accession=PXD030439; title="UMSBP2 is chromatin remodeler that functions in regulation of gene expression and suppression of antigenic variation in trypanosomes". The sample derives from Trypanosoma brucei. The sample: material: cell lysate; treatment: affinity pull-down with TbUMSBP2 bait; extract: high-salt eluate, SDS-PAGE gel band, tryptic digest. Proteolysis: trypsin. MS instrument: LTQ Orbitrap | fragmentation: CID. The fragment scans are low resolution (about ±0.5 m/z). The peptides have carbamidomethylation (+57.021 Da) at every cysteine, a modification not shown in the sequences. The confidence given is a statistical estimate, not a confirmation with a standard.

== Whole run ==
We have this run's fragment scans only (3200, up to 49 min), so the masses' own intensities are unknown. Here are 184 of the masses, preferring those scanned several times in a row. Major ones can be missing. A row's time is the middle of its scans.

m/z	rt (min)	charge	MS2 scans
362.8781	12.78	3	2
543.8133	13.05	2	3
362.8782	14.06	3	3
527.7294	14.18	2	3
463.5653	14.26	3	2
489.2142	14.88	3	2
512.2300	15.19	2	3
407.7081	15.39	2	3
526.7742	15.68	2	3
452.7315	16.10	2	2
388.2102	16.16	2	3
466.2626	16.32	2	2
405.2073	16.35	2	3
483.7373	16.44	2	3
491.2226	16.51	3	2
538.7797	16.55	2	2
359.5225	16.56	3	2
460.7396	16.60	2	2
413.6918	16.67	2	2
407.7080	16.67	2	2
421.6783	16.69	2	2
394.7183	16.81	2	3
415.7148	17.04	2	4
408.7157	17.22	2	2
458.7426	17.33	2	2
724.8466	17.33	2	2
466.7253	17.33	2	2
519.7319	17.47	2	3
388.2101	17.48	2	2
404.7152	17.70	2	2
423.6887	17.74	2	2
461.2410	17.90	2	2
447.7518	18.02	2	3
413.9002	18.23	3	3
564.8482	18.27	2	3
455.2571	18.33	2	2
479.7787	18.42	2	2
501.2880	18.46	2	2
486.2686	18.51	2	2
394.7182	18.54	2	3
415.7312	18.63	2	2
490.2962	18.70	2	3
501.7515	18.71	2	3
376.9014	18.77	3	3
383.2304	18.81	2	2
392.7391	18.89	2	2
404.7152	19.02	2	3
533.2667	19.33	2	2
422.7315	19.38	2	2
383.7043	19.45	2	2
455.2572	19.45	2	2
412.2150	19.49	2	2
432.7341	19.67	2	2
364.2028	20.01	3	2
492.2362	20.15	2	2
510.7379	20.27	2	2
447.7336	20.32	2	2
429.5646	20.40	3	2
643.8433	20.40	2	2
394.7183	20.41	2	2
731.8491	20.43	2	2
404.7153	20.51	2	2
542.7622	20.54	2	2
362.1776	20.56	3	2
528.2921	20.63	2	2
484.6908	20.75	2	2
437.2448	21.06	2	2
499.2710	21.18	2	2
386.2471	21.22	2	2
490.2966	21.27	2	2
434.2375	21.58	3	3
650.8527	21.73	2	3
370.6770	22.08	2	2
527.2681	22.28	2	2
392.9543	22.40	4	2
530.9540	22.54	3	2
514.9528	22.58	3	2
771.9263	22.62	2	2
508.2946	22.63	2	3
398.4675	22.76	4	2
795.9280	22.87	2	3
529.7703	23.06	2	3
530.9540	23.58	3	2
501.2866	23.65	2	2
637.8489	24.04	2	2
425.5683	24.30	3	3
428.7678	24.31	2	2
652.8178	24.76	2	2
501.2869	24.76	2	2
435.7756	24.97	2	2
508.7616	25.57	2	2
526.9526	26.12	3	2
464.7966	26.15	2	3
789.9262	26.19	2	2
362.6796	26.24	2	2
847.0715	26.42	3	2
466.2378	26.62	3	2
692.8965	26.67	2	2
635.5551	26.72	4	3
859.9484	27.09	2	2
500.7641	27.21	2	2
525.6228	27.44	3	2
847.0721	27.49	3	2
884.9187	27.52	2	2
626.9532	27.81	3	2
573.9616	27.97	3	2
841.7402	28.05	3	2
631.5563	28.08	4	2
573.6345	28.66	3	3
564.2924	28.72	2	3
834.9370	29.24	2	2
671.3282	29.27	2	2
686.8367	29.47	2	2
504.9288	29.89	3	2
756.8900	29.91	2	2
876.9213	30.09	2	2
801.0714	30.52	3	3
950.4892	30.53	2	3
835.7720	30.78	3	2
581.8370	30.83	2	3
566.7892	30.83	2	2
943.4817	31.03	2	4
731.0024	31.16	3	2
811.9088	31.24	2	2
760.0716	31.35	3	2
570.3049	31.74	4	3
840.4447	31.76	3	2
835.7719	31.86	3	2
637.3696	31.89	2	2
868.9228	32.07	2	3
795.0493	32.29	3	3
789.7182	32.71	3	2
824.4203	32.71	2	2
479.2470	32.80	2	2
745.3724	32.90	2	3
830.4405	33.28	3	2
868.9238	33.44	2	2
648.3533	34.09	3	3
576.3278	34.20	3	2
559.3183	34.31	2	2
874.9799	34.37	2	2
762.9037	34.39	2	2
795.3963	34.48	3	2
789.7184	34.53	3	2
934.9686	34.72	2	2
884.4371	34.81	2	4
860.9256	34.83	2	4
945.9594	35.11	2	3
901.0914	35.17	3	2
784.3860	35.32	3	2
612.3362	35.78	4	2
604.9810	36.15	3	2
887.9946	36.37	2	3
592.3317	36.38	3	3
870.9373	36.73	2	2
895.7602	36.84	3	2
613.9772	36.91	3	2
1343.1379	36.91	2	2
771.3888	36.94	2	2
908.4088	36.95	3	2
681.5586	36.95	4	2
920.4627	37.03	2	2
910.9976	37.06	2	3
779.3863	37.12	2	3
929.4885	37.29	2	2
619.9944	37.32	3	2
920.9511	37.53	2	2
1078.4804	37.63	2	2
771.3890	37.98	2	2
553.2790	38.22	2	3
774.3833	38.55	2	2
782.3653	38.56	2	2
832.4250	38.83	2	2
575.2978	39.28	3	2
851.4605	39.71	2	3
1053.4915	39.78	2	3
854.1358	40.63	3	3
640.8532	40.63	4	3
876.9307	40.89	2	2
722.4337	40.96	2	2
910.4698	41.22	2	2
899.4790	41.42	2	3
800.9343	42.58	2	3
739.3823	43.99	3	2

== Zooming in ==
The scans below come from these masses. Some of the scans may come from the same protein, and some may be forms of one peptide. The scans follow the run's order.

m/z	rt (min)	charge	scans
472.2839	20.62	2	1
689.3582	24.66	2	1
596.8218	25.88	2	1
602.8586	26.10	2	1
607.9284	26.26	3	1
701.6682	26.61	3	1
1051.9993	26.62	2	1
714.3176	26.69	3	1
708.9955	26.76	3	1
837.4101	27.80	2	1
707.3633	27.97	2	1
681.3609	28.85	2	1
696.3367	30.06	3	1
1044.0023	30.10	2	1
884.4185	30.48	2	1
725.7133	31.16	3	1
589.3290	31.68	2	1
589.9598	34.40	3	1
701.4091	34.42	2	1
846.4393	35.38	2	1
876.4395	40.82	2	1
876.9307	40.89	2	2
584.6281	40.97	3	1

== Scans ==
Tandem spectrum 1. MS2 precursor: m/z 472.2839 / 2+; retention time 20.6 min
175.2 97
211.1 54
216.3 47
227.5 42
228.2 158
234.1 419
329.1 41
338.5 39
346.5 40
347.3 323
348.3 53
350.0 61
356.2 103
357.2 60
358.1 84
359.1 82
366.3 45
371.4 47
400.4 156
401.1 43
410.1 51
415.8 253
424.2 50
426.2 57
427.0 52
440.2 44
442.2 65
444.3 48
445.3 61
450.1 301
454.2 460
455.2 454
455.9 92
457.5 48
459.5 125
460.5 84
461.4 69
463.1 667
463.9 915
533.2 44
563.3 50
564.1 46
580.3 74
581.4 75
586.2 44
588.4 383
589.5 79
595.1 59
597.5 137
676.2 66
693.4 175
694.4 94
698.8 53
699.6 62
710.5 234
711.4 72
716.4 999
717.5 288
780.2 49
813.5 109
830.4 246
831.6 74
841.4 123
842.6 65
Best candidate: INQQILSK, confident, 99%
Annotation:
b2-17	211.1
b2	228.2
y2	234.1
y3	347.3
b3	356.2
y7^2	415.8
prec-18^2	463.1
b5-17	580.3
y5	588.4
y5 M+1	589.5
b5	597.5
b6-17	693.4
b6-17 M+1	694.4
b6	710.5
b6 M+1	711.4
y6	716.4
y6 M+1	717.5
y7-17	813.5
y7	830.4

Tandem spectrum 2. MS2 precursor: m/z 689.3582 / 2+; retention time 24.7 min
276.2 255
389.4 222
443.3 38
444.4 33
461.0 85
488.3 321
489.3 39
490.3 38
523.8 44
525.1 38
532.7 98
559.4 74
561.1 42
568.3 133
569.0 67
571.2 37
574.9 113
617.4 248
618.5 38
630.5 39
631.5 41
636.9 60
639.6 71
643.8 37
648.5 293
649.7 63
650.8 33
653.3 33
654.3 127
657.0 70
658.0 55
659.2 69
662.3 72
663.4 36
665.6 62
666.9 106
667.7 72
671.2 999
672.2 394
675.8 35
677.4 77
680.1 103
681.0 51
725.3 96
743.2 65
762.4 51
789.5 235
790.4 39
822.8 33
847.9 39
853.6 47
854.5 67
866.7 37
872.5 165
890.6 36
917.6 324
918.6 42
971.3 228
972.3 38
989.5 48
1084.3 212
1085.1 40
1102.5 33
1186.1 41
Best candidate: ELAM[Oxidation]QTAEVITR, confident, 99%
Annotation:
y2	276.2
y3	389.4
b4-18	443.3
y4	488.3
y4 M+1	489.3
y9^2	532.7
y10^2	568.3
y5	617.4
y5 M+1	618.5
a6	662.3
y7	789.5
y7 M+1	790.4
b8-18	872.5
y8	917.6
y8 M+1	918.6
b9	989.5
b10	1102.5

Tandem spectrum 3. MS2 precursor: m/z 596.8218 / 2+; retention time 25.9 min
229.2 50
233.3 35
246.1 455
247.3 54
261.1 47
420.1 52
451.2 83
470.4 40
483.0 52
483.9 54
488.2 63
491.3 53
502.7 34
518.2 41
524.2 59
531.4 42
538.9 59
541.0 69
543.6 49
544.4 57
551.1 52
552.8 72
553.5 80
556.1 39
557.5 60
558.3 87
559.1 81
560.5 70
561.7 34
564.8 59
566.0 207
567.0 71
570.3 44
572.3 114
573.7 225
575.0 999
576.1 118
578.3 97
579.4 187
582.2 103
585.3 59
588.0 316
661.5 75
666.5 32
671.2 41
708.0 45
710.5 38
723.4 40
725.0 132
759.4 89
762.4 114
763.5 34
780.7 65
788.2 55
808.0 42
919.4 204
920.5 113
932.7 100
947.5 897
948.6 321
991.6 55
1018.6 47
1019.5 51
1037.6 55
Best candidate: FIAVQDVSSAR, probable, 85%
Annotation:
y2	246.1
b2	261.1
prec-18^2	588.0
y7	762.4
y7 M+1	763.5
y9	932.7
b9	947.5
b9 M+1	948.6
b10	1018.6

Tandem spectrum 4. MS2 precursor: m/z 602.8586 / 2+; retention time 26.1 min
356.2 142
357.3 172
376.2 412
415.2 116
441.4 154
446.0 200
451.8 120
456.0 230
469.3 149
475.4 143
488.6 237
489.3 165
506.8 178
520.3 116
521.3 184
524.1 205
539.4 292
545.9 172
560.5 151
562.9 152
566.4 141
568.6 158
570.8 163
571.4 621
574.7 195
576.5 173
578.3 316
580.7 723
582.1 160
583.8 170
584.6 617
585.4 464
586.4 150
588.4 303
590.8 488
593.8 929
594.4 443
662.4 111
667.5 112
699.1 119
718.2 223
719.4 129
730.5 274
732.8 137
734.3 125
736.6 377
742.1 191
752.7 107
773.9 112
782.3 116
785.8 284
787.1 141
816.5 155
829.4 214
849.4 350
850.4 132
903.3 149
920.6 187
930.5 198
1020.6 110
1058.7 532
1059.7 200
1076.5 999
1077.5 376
Best candidate: KGVAINFVTQK, confident, 99%
Annotation:
b4	356.2
y3	376.2
b5	469.3
prec-18^2	593.8
b7	730.5
y6	736.6
b8	829.4
y7	849.4
y7 M+1	850.4
y8	920.6
b9	930.5
b10	1058.7
b10 M+1	1059.7
y10	1076.5
y10 M+1	1077.5

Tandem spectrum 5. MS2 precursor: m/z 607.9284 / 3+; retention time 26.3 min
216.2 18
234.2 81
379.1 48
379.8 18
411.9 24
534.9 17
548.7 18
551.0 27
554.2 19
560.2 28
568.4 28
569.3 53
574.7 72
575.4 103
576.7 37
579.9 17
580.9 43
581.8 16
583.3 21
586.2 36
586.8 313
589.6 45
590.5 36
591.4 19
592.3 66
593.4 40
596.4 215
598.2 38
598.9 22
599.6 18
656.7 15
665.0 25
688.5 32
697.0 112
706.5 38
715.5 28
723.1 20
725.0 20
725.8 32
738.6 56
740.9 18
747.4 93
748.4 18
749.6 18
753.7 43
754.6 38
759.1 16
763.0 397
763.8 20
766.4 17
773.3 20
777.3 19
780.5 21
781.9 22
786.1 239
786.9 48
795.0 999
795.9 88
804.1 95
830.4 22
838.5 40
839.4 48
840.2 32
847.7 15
Best candidate: GSALTPINM[Oxidation]ESGNFDSK plus a calcium ion in place of two protons (+37.947 Da), site not determined, unlikely, 30%
Annotation:
y2	234.2
y12^2	697.0
y13^2	747.4
b15-18^2	786.1
b15^2	795.0
y14^2	804.1
b16^2	838.5

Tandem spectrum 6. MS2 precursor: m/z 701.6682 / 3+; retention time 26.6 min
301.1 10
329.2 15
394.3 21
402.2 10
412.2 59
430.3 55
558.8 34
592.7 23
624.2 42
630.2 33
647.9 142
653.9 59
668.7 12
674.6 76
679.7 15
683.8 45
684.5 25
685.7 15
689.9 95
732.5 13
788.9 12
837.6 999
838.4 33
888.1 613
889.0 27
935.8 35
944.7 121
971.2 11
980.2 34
Best candidate: GSALTPINM[Oxidation]ESGNFDSKYR, probable, 90%
Annotation:
b5-18	412.2
b5	430.3
y14^3	558.8
y16^3	630.2
y17-18^3	647.9
y17^3	653.9
y14^2	837.6
y15^2	888.1
y16^2	944.7
y17^2	980.2

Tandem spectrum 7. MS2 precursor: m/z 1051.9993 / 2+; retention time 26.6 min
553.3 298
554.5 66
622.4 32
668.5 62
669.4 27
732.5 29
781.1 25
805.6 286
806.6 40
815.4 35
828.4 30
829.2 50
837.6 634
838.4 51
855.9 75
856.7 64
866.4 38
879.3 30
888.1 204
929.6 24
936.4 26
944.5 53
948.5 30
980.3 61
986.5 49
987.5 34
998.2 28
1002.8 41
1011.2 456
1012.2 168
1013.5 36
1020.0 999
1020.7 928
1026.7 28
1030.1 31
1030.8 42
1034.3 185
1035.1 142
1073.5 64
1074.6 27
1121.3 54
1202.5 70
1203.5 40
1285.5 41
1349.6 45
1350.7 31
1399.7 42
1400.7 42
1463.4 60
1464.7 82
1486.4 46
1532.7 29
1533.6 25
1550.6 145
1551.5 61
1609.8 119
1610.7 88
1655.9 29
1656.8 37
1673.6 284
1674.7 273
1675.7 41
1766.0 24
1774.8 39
The same neutral mass as scan 6, in a different charge state and at about the same time. The peaks in common include that scan's y14^2, y15^2 and y16^2.
Best candidate: GSALTPINM[Oxidation]ESGNFDSKYR, confident, 99%
Annotation:
y4	553.3
y4 M+1	554.5
b7-18	622.4
y12^2	732.5
y6	815.4
y14^2	837.6
y15^2	888.1
y7	929.6
y16^2	944.5
y8	986.5
y8 M+1	987.5
b10-17	1013.5
y9	1073.5
y9 M+1	1074.6
y10	1202.5
y10 M+1	1203.5
y11	1349.6
y11 M+1	1350.7
b15-18	1532.7
b15	1550.6
b15 M+1	1551.5
y14-17	1656.8
y14	1673.6
y14 M+1	1674.7
b17	1766.0
y15	1774.8

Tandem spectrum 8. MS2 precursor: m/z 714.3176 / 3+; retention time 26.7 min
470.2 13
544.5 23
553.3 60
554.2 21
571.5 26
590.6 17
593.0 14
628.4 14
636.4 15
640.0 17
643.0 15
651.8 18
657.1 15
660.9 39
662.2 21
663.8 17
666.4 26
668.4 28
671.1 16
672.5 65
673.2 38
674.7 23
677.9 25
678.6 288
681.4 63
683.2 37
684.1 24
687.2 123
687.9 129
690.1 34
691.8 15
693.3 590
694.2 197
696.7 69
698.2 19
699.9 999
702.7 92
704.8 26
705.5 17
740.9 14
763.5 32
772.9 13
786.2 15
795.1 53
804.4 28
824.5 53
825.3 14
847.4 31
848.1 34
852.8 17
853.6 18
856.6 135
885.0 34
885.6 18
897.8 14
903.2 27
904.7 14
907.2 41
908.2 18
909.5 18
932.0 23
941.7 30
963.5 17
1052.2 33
Best candidate: GSALTPINM[Oxidation]ESGNFDSKYR with a calcium ion in place of two protons (+37.947 Da); the site is not settled, possible, 40%
Annotation:
y4	553.3
y4 M+1	554.2
y5	668.4
y14^2	856.6

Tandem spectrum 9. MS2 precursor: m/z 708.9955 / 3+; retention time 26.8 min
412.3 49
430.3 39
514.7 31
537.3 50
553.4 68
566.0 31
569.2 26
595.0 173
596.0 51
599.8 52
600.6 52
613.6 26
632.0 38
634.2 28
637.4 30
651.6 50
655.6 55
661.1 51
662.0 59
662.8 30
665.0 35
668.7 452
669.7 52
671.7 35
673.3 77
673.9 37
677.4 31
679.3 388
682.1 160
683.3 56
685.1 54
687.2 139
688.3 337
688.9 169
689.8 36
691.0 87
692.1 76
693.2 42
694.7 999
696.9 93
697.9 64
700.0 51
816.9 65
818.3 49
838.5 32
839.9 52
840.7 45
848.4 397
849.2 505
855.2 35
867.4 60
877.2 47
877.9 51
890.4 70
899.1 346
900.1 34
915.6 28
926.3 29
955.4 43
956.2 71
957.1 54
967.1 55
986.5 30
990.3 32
Best candidate: GSALTPINM[Oxidation]ESGNFDSKYR with a sodium ion in place of a proton (+21.982 Da); the site is not settled, possible, 40%
Annotation:
b5	430.3
y4	553.4
y5	668.7
y5 M+1	669.7
y14^2	848.4
y15^2	899.1
y8	986.5

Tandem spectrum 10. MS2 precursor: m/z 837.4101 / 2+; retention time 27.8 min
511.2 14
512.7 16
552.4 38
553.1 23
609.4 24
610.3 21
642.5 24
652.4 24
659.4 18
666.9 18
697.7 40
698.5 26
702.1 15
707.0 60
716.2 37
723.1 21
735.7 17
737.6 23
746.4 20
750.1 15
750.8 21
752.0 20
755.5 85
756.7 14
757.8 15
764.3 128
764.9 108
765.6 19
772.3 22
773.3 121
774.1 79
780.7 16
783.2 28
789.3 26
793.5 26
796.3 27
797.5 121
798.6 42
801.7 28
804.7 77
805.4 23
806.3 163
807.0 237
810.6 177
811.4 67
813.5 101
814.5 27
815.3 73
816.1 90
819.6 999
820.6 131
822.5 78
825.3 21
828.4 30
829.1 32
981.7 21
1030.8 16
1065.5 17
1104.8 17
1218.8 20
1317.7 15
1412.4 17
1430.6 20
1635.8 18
Best candidate: MYM[Oxidation]EAMKEVERLK, likely, 70%; M[Oxidation]YMEAMKEVERLK, unlikely, 20%
Annotation (first sequence):
y9^2	552.4
b4-18	553.1
y6-18 or b12-18^2	755.5
b12^2	764.3
b6 or y6	773.3
prec-18^2	828.4

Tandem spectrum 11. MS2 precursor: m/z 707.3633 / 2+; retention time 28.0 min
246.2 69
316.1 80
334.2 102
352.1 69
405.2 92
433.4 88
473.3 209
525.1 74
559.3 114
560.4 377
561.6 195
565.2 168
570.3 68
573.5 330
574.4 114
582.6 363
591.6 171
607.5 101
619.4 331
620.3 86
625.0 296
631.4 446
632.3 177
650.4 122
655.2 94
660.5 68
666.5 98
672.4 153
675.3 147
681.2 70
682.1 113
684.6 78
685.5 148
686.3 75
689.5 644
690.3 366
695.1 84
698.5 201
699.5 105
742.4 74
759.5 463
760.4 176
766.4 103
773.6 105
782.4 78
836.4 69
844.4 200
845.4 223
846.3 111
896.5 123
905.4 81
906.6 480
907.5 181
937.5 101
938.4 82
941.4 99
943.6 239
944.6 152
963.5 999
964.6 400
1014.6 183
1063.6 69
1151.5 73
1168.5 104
Best candidate: YSTVGFQASNLAR, confident, 99%
Annotation:
y2	246.2
y6^2	316.1
b3-18	334.2
b3	352.1
y4	473.3
y5	560.4
y11-18^2	573.5
y11^2	582.6
y6	631.4
y6 M+1	632.3
b6	655.2
prec-18^2	698.5
y7-17	742.4
y7	759.5
y7 M+1	760.4
b7-17	766.4
b8-18	836.4
y8	906.6
y8 M+1	907.5
b9	941.4
y9	963.5
y9 M+1	964.6
b11-17	1151.5

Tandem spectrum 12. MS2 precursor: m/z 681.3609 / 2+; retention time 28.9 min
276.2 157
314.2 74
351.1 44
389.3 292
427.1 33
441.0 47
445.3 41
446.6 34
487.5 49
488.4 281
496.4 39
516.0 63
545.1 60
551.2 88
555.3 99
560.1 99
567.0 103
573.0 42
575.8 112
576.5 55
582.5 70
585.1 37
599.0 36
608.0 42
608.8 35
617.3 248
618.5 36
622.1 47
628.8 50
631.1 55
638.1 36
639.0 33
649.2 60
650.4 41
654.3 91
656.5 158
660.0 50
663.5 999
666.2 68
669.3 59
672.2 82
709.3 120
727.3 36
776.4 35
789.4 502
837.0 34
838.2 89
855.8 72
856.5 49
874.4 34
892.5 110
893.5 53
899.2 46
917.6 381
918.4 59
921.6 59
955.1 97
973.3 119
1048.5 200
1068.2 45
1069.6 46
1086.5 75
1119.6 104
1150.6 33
Compared with scan 2, this peptide measures about 15.99 Da lighter. Shared peaks include that scan's y2, y3, y4, y5, y7 and y8. Moved by the same mass: that scan's b9 to 973.3, b10 to 1086.5.
Best candidate: ELAMQTAEVITR, confident, 99%
Annotation:
y2	276.2
b3	314.2
y3	389.3
b4-18	427.1
b4	445.3
y4	488.4
y10-18^2	551.2
b5-18	555.3
y5	617.3
y5 M+1	618.5
b6-18	656.5
prec-18^2	672.2
b7-18	727.3
y7	789.4
b8-18	856.5
b8	874.4
y8	917.6
y8 M+1	918.4
b9	973.3
y9	1048.5
b10-17	1069.6
b10	1086.5
y10	1119.6

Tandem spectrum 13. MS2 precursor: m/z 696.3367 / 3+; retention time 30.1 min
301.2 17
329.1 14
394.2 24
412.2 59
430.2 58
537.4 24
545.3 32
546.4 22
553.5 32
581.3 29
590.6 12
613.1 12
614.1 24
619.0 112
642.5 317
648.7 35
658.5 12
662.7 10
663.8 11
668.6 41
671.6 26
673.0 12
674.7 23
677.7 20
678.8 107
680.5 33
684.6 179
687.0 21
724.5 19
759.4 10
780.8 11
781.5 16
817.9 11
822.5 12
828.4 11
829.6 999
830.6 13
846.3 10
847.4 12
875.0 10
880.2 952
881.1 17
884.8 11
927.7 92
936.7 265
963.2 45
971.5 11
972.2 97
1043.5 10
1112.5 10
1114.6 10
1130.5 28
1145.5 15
Compared with scan 6, the neutral mass is about 15.99 Da lighter. Recurring here: scan 6's b5. Moved by the same mass, divided by the ion's charge: scan 6's y14^2 to 829.6, y15^2 to 880.2, y16^2 to 936.7, y17^2 to 972.2, y17^3 to 648.7.
Best candidate: GSALTPINMESGNFDSKYR, confident, 99%
Annotation:
b5-18	412.2
b5	430.2
y9^2	537.4
y4	553.5
y16-18^3	619.0
y17-18^3	642.5
y17^3	648.7
y5	668.6
y18^3	677.7
y14^2	829.6
y15^2	880.2
y16-18^2	927.7
y16^2	936.7
y17-18^2	963.2
y17^2	972.2

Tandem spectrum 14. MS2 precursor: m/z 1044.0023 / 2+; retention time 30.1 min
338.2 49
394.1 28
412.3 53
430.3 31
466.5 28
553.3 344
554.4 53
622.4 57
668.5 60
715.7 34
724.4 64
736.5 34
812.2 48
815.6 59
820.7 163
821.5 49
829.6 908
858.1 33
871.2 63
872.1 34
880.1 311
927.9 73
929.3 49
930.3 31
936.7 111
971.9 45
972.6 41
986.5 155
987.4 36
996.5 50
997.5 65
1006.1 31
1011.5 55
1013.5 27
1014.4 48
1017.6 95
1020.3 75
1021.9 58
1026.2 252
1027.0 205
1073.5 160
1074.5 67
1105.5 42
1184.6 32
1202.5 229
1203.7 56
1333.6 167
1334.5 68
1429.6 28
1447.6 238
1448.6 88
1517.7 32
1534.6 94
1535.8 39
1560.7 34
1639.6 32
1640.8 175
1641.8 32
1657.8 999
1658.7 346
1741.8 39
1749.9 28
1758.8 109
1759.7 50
The same neutral mass as scan 13, at another charge and at about the same time. Shared peaks include scan 13's b5, y4, y5, y14^2, y15^2, y16^2 and y17^2.
Best candidate: GSALTPINMESGNFDSKYR, confident, 99%
Annotation:
y2	338.2
b5-18	412.3
b5	430.3
y4	553.3
y4 M+1	554.4
b7-18	622.4
y5	668.5
y12^2	724.4
b8-18	736.5
y14^2	829.6
y15^2	880.1
y7	929.3
y7 M+1	930.3
y16^2	936.7
y17^2	971.9
y8	986.5
y8 M+1	987.4
b10-18	996.5
b10-17	997.5
b10	1014.4
y9	1073.5
y9 M+1	1074.5
y10-18	1184.6
y10	1202.5
y10 M+1	1203.7
y11	1333.6
y11 M+1	1334.5
y12-18	1429.6
y12	1447.6
y12 M+1	1448.6
b15-17	1517.7
b15	1534.6
b15 M+1	1535.8
y13	1560.7
y14-17	1640.8
y14-17 M+1	1641.8
y14	1657.8
y14 M+1	1658.7
y15-17	1741.8
b17	1749.9
y15	1758.8
y15 M+1	1759.7

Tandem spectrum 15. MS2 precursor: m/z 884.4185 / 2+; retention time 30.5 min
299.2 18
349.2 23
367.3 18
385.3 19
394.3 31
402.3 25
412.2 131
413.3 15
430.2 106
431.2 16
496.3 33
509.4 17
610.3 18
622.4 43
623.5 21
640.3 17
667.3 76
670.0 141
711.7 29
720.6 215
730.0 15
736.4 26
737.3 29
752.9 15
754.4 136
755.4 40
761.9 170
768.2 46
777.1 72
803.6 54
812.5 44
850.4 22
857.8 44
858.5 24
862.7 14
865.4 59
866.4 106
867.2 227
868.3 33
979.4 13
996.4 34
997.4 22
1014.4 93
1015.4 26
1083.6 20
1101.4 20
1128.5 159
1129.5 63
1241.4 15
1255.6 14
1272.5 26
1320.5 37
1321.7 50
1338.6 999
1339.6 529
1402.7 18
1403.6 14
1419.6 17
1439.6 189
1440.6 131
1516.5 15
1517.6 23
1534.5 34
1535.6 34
Compared with scan 13, the neutral mass is about 319.17 Da lighter. Shared peaks include that scan's b5. Moved by the same mass, divided by the ion's charge: scan 13's y5 to 349.2 (y3 here), y14^2 to 670.0 (y12^2 here), y15^2 to 720.6 (y13^2 here), y17^2 to 812.5 (y15^2 here).
Best candidate: GSALTPINMESGNFDSK, confident, 99%
Annotation:
y3	349.2
a5	402.3
b5-18	412.2
b5-18 M+1	413.3
b5	430.2
b5 M+1	431.2
y4	496.3
y5	610.3
b7-18	622.4
b7-18 M+1	623.5
b7	640.3
y6	667.3
y12^2	670.0
y13^2	720.6
y7 or b8	754.4
y15^2	812.5
y8-18	865.4
y8-17	866.4
y9	1014.4
y9 M+1	1015.4
b11	1101.4
y10	1128.5
y10 M+1	1129.5
b13-17	1255.6
b13	1272.5
y12-18	1320.5
y12-17	1321.7
y12	1338.6
y12 M+1	1339.6
b14	1419.6
y13	1439.6
y13 M+1	1440.6
b15-17	1517.6

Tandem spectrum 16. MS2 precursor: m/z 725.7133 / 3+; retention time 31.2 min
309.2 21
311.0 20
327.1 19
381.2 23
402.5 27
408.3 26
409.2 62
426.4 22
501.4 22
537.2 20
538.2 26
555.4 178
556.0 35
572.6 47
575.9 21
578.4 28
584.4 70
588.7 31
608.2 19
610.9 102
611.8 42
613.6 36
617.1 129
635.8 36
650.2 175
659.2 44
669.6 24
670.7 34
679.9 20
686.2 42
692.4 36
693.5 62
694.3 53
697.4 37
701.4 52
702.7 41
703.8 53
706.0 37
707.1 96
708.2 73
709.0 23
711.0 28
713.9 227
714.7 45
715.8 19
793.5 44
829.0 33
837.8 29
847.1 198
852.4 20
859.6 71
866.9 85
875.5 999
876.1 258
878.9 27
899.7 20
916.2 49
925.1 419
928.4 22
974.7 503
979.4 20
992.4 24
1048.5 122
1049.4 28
Best candidate: QVVVGPNQEDLHSAEAVLNR, confident, 99%
Annotation:
y3	402.5
b4-18	408.3
b4	426.4
y4	501.4
y10^2 or y5-17	555.4
y17^3	617.1
b12-18^2 or y18^3	650.2
y6	701.4
y15^2	847.1
y8	859.6
y16-18^2 or y16-17^2	866.9
y16^2	875.5
y17^2	925.1
y18^2	974.7
b10-18	1048.5
b10-18 M+1	1049.4

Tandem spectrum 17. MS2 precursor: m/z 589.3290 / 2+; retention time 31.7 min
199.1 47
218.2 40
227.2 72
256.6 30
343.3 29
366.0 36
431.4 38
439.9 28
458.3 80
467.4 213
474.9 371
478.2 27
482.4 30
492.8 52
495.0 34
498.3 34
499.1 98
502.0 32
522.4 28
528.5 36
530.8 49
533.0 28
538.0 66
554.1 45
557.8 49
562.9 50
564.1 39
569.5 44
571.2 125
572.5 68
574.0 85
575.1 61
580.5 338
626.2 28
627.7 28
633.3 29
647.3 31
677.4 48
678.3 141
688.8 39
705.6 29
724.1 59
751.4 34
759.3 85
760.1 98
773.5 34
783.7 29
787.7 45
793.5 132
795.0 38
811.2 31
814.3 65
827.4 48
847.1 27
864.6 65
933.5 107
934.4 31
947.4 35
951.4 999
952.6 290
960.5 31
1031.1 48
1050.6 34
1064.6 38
Best candidate: ILSADAELFAK, confident, 99%
Annotation:
a2	199.1
y2	218.2
b2	227.2
y9-18^2	467.4
y4	478.2
b5-18	482.4
b6	571.2
prec-18^2	580.5
y6	678.3
y7	793.5
y8	864.6
y9-18	933.5
y9	951.4
y9 M+1	952.6
b9	960.5
y10	1064.6

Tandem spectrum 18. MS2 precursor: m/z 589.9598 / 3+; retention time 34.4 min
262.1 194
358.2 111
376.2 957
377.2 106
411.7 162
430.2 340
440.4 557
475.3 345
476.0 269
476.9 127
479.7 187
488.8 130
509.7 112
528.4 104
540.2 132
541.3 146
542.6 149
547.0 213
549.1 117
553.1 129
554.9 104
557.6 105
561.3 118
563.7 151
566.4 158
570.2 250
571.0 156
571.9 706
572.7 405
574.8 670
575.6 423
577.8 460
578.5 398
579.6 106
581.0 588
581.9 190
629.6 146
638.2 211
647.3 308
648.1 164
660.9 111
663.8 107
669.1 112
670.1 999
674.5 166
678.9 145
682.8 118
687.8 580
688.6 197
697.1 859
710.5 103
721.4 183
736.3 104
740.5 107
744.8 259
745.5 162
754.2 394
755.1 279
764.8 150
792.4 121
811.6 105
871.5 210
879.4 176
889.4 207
Best candidate: DGSGIGAAFISAM[Oxidation]VVNDK, confident, 99%
Annotation:
y2	262.1
y3-18	358.2
y3	376.2
y3 M+1	377.2
b5	430.2
y8^2	440.4
y4	475.3
b11^2	488.8
b14^2	647.3
y13^2	670.1
b15^2	697.1
y6	721.4
b16^2	754.2
y7	792.4
b17^2	811.6
b10-18	871.5
y8	879.4
b10	889.4

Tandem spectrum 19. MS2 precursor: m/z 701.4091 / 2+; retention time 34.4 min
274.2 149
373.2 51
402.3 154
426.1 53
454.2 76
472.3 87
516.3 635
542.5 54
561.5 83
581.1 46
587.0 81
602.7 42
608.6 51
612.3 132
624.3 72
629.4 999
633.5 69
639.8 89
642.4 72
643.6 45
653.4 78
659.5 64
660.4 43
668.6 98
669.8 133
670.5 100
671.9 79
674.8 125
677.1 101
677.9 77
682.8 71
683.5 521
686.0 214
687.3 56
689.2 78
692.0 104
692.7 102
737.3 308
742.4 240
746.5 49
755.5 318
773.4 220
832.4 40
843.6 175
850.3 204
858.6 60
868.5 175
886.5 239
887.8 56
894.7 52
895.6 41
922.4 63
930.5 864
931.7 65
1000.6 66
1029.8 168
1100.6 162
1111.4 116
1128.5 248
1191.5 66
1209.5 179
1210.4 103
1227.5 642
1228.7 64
Best candidate: TSIAVSTIINQVR, confident, 99%
Annotation:
y2 or a3	274.2
b4	373.2
y3	402.3
b5-18	454.2
b5	472.3
y4	516.3
y5-17	612.3
y5	629.4
b7-18	642.4
y6	742.4
b8-18	755.5
b8	773.4
y7	843.6
b9-18	868.5
b9	886.5
y8	930.5
y8 M+1	931.7
b10	1000.6
y9	1029.8
y10	1100.6
b11	1128.5
b12	1227.5
b12 M+1	1228.7

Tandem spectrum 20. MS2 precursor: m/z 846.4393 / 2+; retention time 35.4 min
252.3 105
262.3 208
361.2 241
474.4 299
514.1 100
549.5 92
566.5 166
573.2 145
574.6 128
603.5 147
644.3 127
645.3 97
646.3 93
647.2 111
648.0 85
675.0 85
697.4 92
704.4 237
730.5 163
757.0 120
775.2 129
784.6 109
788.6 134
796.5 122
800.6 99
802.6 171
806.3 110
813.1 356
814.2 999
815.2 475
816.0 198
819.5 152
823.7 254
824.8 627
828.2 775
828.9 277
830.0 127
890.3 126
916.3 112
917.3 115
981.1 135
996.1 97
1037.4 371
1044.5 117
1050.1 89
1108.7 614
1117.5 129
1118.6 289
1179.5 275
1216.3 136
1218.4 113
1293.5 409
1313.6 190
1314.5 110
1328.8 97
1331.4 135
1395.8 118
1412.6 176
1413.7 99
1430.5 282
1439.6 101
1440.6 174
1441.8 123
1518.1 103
Best candidate: TLALNAAM[Oxidation]DATELVSR, confident, 99%
Annotation:
y2	262.3
y3	361.2
y4	474.4
y5	603.5
y6	704.4
y7	775.2
y8	890.3
b9	917.3
y9	1037.4
y10	1108.7
y11	1179.5
b12	1218.4
y12	1293.5
b13-18	1313.6
b13-18 M+1	1314.5
b14-18	1412.6

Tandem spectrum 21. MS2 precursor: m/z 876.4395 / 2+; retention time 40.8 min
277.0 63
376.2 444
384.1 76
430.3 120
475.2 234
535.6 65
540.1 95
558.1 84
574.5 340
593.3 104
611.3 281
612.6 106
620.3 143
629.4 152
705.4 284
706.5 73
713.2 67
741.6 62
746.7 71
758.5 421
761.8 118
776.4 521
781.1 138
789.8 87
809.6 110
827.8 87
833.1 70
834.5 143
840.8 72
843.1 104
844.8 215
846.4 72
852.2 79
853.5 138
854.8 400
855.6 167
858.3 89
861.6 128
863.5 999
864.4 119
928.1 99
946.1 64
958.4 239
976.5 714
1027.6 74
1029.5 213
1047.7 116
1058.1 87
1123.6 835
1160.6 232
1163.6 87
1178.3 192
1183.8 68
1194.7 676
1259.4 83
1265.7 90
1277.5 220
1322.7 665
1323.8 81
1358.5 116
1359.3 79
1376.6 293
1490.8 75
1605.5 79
Compared with scan 18, the neutral mass is about 15.99 Da lighter. The peaks in common include scan 18's b5, y3 and y4. Moved by the same mass: scan 18's y6 to 705.4, y8 to 863.5.
Best candidate: DGSGIGAAFISAMVVNDK, confident, 99%
Annotation:
y3	376.2
b5	430.3
y4	475.2
b7-18	540.1
y5	574.5
b8-18	611.3
b8	629.4
y6	705.4
y6 M+1	706.5
b9-18 or y7-18	758.5
y7 or b9	776.4
y8-17	846.4
y8	863.5
y8 M+1	864.4
b11-18 or y9-18	958.4
y9	976.5
b12-18	1029.5
b12	1047.7
y10	1123.6
b13-18	1160.6
y11	1194.7
y12	1265.7
b14	1277.5
y13	1322.7
y13 M+1	1323.8
b15	1376.6
b16	1490.8

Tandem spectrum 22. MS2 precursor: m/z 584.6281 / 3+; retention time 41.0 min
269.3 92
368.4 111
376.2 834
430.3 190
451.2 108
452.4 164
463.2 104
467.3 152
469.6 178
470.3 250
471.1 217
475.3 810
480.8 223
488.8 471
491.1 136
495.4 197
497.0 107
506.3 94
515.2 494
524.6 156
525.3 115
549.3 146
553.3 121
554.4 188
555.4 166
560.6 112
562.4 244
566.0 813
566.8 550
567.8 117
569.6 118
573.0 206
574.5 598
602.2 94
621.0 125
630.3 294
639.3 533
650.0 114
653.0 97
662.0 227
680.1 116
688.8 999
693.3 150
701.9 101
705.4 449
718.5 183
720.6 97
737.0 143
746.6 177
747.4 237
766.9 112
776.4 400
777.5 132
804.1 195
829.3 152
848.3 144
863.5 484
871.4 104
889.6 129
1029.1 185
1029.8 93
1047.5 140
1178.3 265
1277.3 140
The same neutral mass as scan 21, in a different charge state and at about the same time. Shared peaks include that scan's b5, b12, y3, y4, y5, y6 and y8.
Best candidate: DGSGIGAAFISAMVVNDK, confident, 99%
Annotation:
y3	376.2
b5	430.3
y4	475.3
y9^2 or b11^2	488.8
b12-18^2	515.2
b12^2	524.6
y10^2	562.4
y5	574.5
b14-18^2	630.3
b14^2	639.3
y13-18^2	653.0
y13^2	662.0
b15-18^2	680.1
b15^2	688.8
y6	705.4
y14^2	718.5
b16-18^2	737.0
y7 or b9	776.4
y8	863.5
b10-18	871.4
b10	889.6
b12	1047.5

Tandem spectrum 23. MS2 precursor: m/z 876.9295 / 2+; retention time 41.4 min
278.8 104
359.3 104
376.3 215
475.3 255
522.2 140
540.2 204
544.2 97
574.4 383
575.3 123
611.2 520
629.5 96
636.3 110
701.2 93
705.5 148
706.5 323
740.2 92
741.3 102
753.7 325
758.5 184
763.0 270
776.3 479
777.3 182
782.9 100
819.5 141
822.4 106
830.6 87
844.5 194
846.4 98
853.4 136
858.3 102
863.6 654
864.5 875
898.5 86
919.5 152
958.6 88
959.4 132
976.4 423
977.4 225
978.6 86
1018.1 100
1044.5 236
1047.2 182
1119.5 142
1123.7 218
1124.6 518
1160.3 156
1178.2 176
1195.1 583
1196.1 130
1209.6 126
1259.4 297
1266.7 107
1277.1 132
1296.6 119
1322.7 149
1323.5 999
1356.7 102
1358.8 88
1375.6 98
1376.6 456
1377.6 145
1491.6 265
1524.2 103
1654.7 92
Best candidate: DGSGIGAAFISAMVVN[Deamidated]DK, likely, 75%
Annotation:
b7-18	540.2
b8-18	611.2
b8	629.5
y6	706.5
b9	776.3
y17^2	819.5
y8-18	846.4
y8	864.5
y9-18 or b11-17	959.4
b11	976.4
y10	1124.6
b14-18	1259.4
y12	1266.7
y13	1323.5
b15	1376.6
b15 M+1	1377.6
b16	1491.6

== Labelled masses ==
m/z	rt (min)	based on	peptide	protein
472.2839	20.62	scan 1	INQQILSK	Tb427.07.7420
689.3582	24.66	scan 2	ELAM[Oxidation]QTAEVITR	Tb09.160.3270
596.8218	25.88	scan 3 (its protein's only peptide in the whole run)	FIAVQDVSSAR	Uncharacterized protein (Q389L8) (rests on one peptide)
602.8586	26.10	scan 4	KGVAINFVTQK	Tb09.160.3270
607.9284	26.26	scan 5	GSALTPINM[Oxidation]ESGNFDSK, carrying a calcium ion in place of two protons (+37.947 Da) at an undetermined site (only a guess)	a variant or close relative of Phosphotransferase (Q38C41), if the peptide is right
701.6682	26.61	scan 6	GSALTPINM[Oxidation]ESGNFDSKYR	a variant or close relative of Phosphotransferase (Q38C41)
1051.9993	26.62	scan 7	GSALTPINM[Oxidation]ESGNFDSKYR	a variant or close relative of Phosphotransferase (Q38C41)
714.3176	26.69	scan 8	GSALTPINM[Oxidation]ESGNFDSKYR plus a calcium ion in place of two protons (+37.947 Da), site not determined (only a guess)	a variant or close relative of Phosphotransferase (Q38C41), if the peptide is right
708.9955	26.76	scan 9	GSALTPINM[Oxidation]ESGNFDSKYR and a sodium ion in place of a proton (+21.982 Da), position not fixed by the fragments (only a guess)	a variant or close relative of Phosphotransferase (Q38C41), if the peptide is right
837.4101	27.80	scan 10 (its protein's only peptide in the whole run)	MYM[Oxidation]EAMKEVERLK (site uncertain)	SURF1-like protein (Q385U9) (rests on one peptide)
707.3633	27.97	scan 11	YSTVGFQASNLAR	DHSc
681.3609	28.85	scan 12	ELAMQTAEVITR	Tb09.160.3270
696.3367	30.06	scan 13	GSALTPINMESGNFDSKYR	a variant or close relative of Phosphotransferase (Q38C41)
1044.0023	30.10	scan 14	GSALTPINMESGNFDSKYR	a variant or close relative of Phosphotransferase (Q38C41)
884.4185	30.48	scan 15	GSALTPINMESGNFDSK	a variant or close relative of Phosphotransferase (Q38C41)
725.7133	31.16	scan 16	QVVVGPNQEDLHSAEAVLNR	DHSc
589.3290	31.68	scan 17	ILSADAELFAK	T-complex protein 1 subunit alpha (Q381B0)
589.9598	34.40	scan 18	DGSGIGAAFISAM[Oxidation]VVNDK	a variant or close relative of Phosphotransferase (Q38C41)
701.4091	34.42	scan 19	TSIAVSTIINQVR	Tb427.07.7420
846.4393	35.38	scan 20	TLALNAAM[Oxidation]DATELVSR	T-complex protein 1 subunit alpha (Q381B0)
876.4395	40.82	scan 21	DGSGIGAAFISAMVVNDK	a variant or close relative of Phosphotransferase (Q38C41)
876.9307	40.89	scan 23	DGSGIGAAFISAMVVN[Deamidated]DK (uncertain)	a variant or close relative of Phosphotransferase (Q38C41), if the peptide is right
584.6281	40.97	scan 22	DGSGIGAAFISAMVVNDK	a variant or close relative of Phosphotransferase (Q38C41)

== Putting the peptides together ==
- Scans 1 and 19: 2 peptides of ATP synthase subunit alpha, mitochondrial (Tb427.07.7420, Q9GS23). These scans cover residues 213-233 of its 584 residues.
- Scans 2, 4 and 12: 2 peptides of Probable eukaryotic initiation factor 4A (Tb09.160.3270, Q38F76). These scans cover residues 105-116 and 365-375 of its 404 residues.
- Scans 6, 7, 13, 14, 15, 18, 21 and 22: 3 peptides of Phosphotransferase (Tb10.70.5800, Q38C41) or of its close relatives. Scans 5, 8, 9 and 23 may belong here too.
- Scans 11 and 16: 2 peptides of Deoxyhypusine synthase (DHSc, Q38BX0). These scans cover residues 24-56 of its 461 residues.
- Scans 17 and 20: 2 peptides of T-complex protein 1 subunit alpha (Tb11.01.8510, Q381B0). These scans cover residues 117-127 and 408-423 of its 505 residues.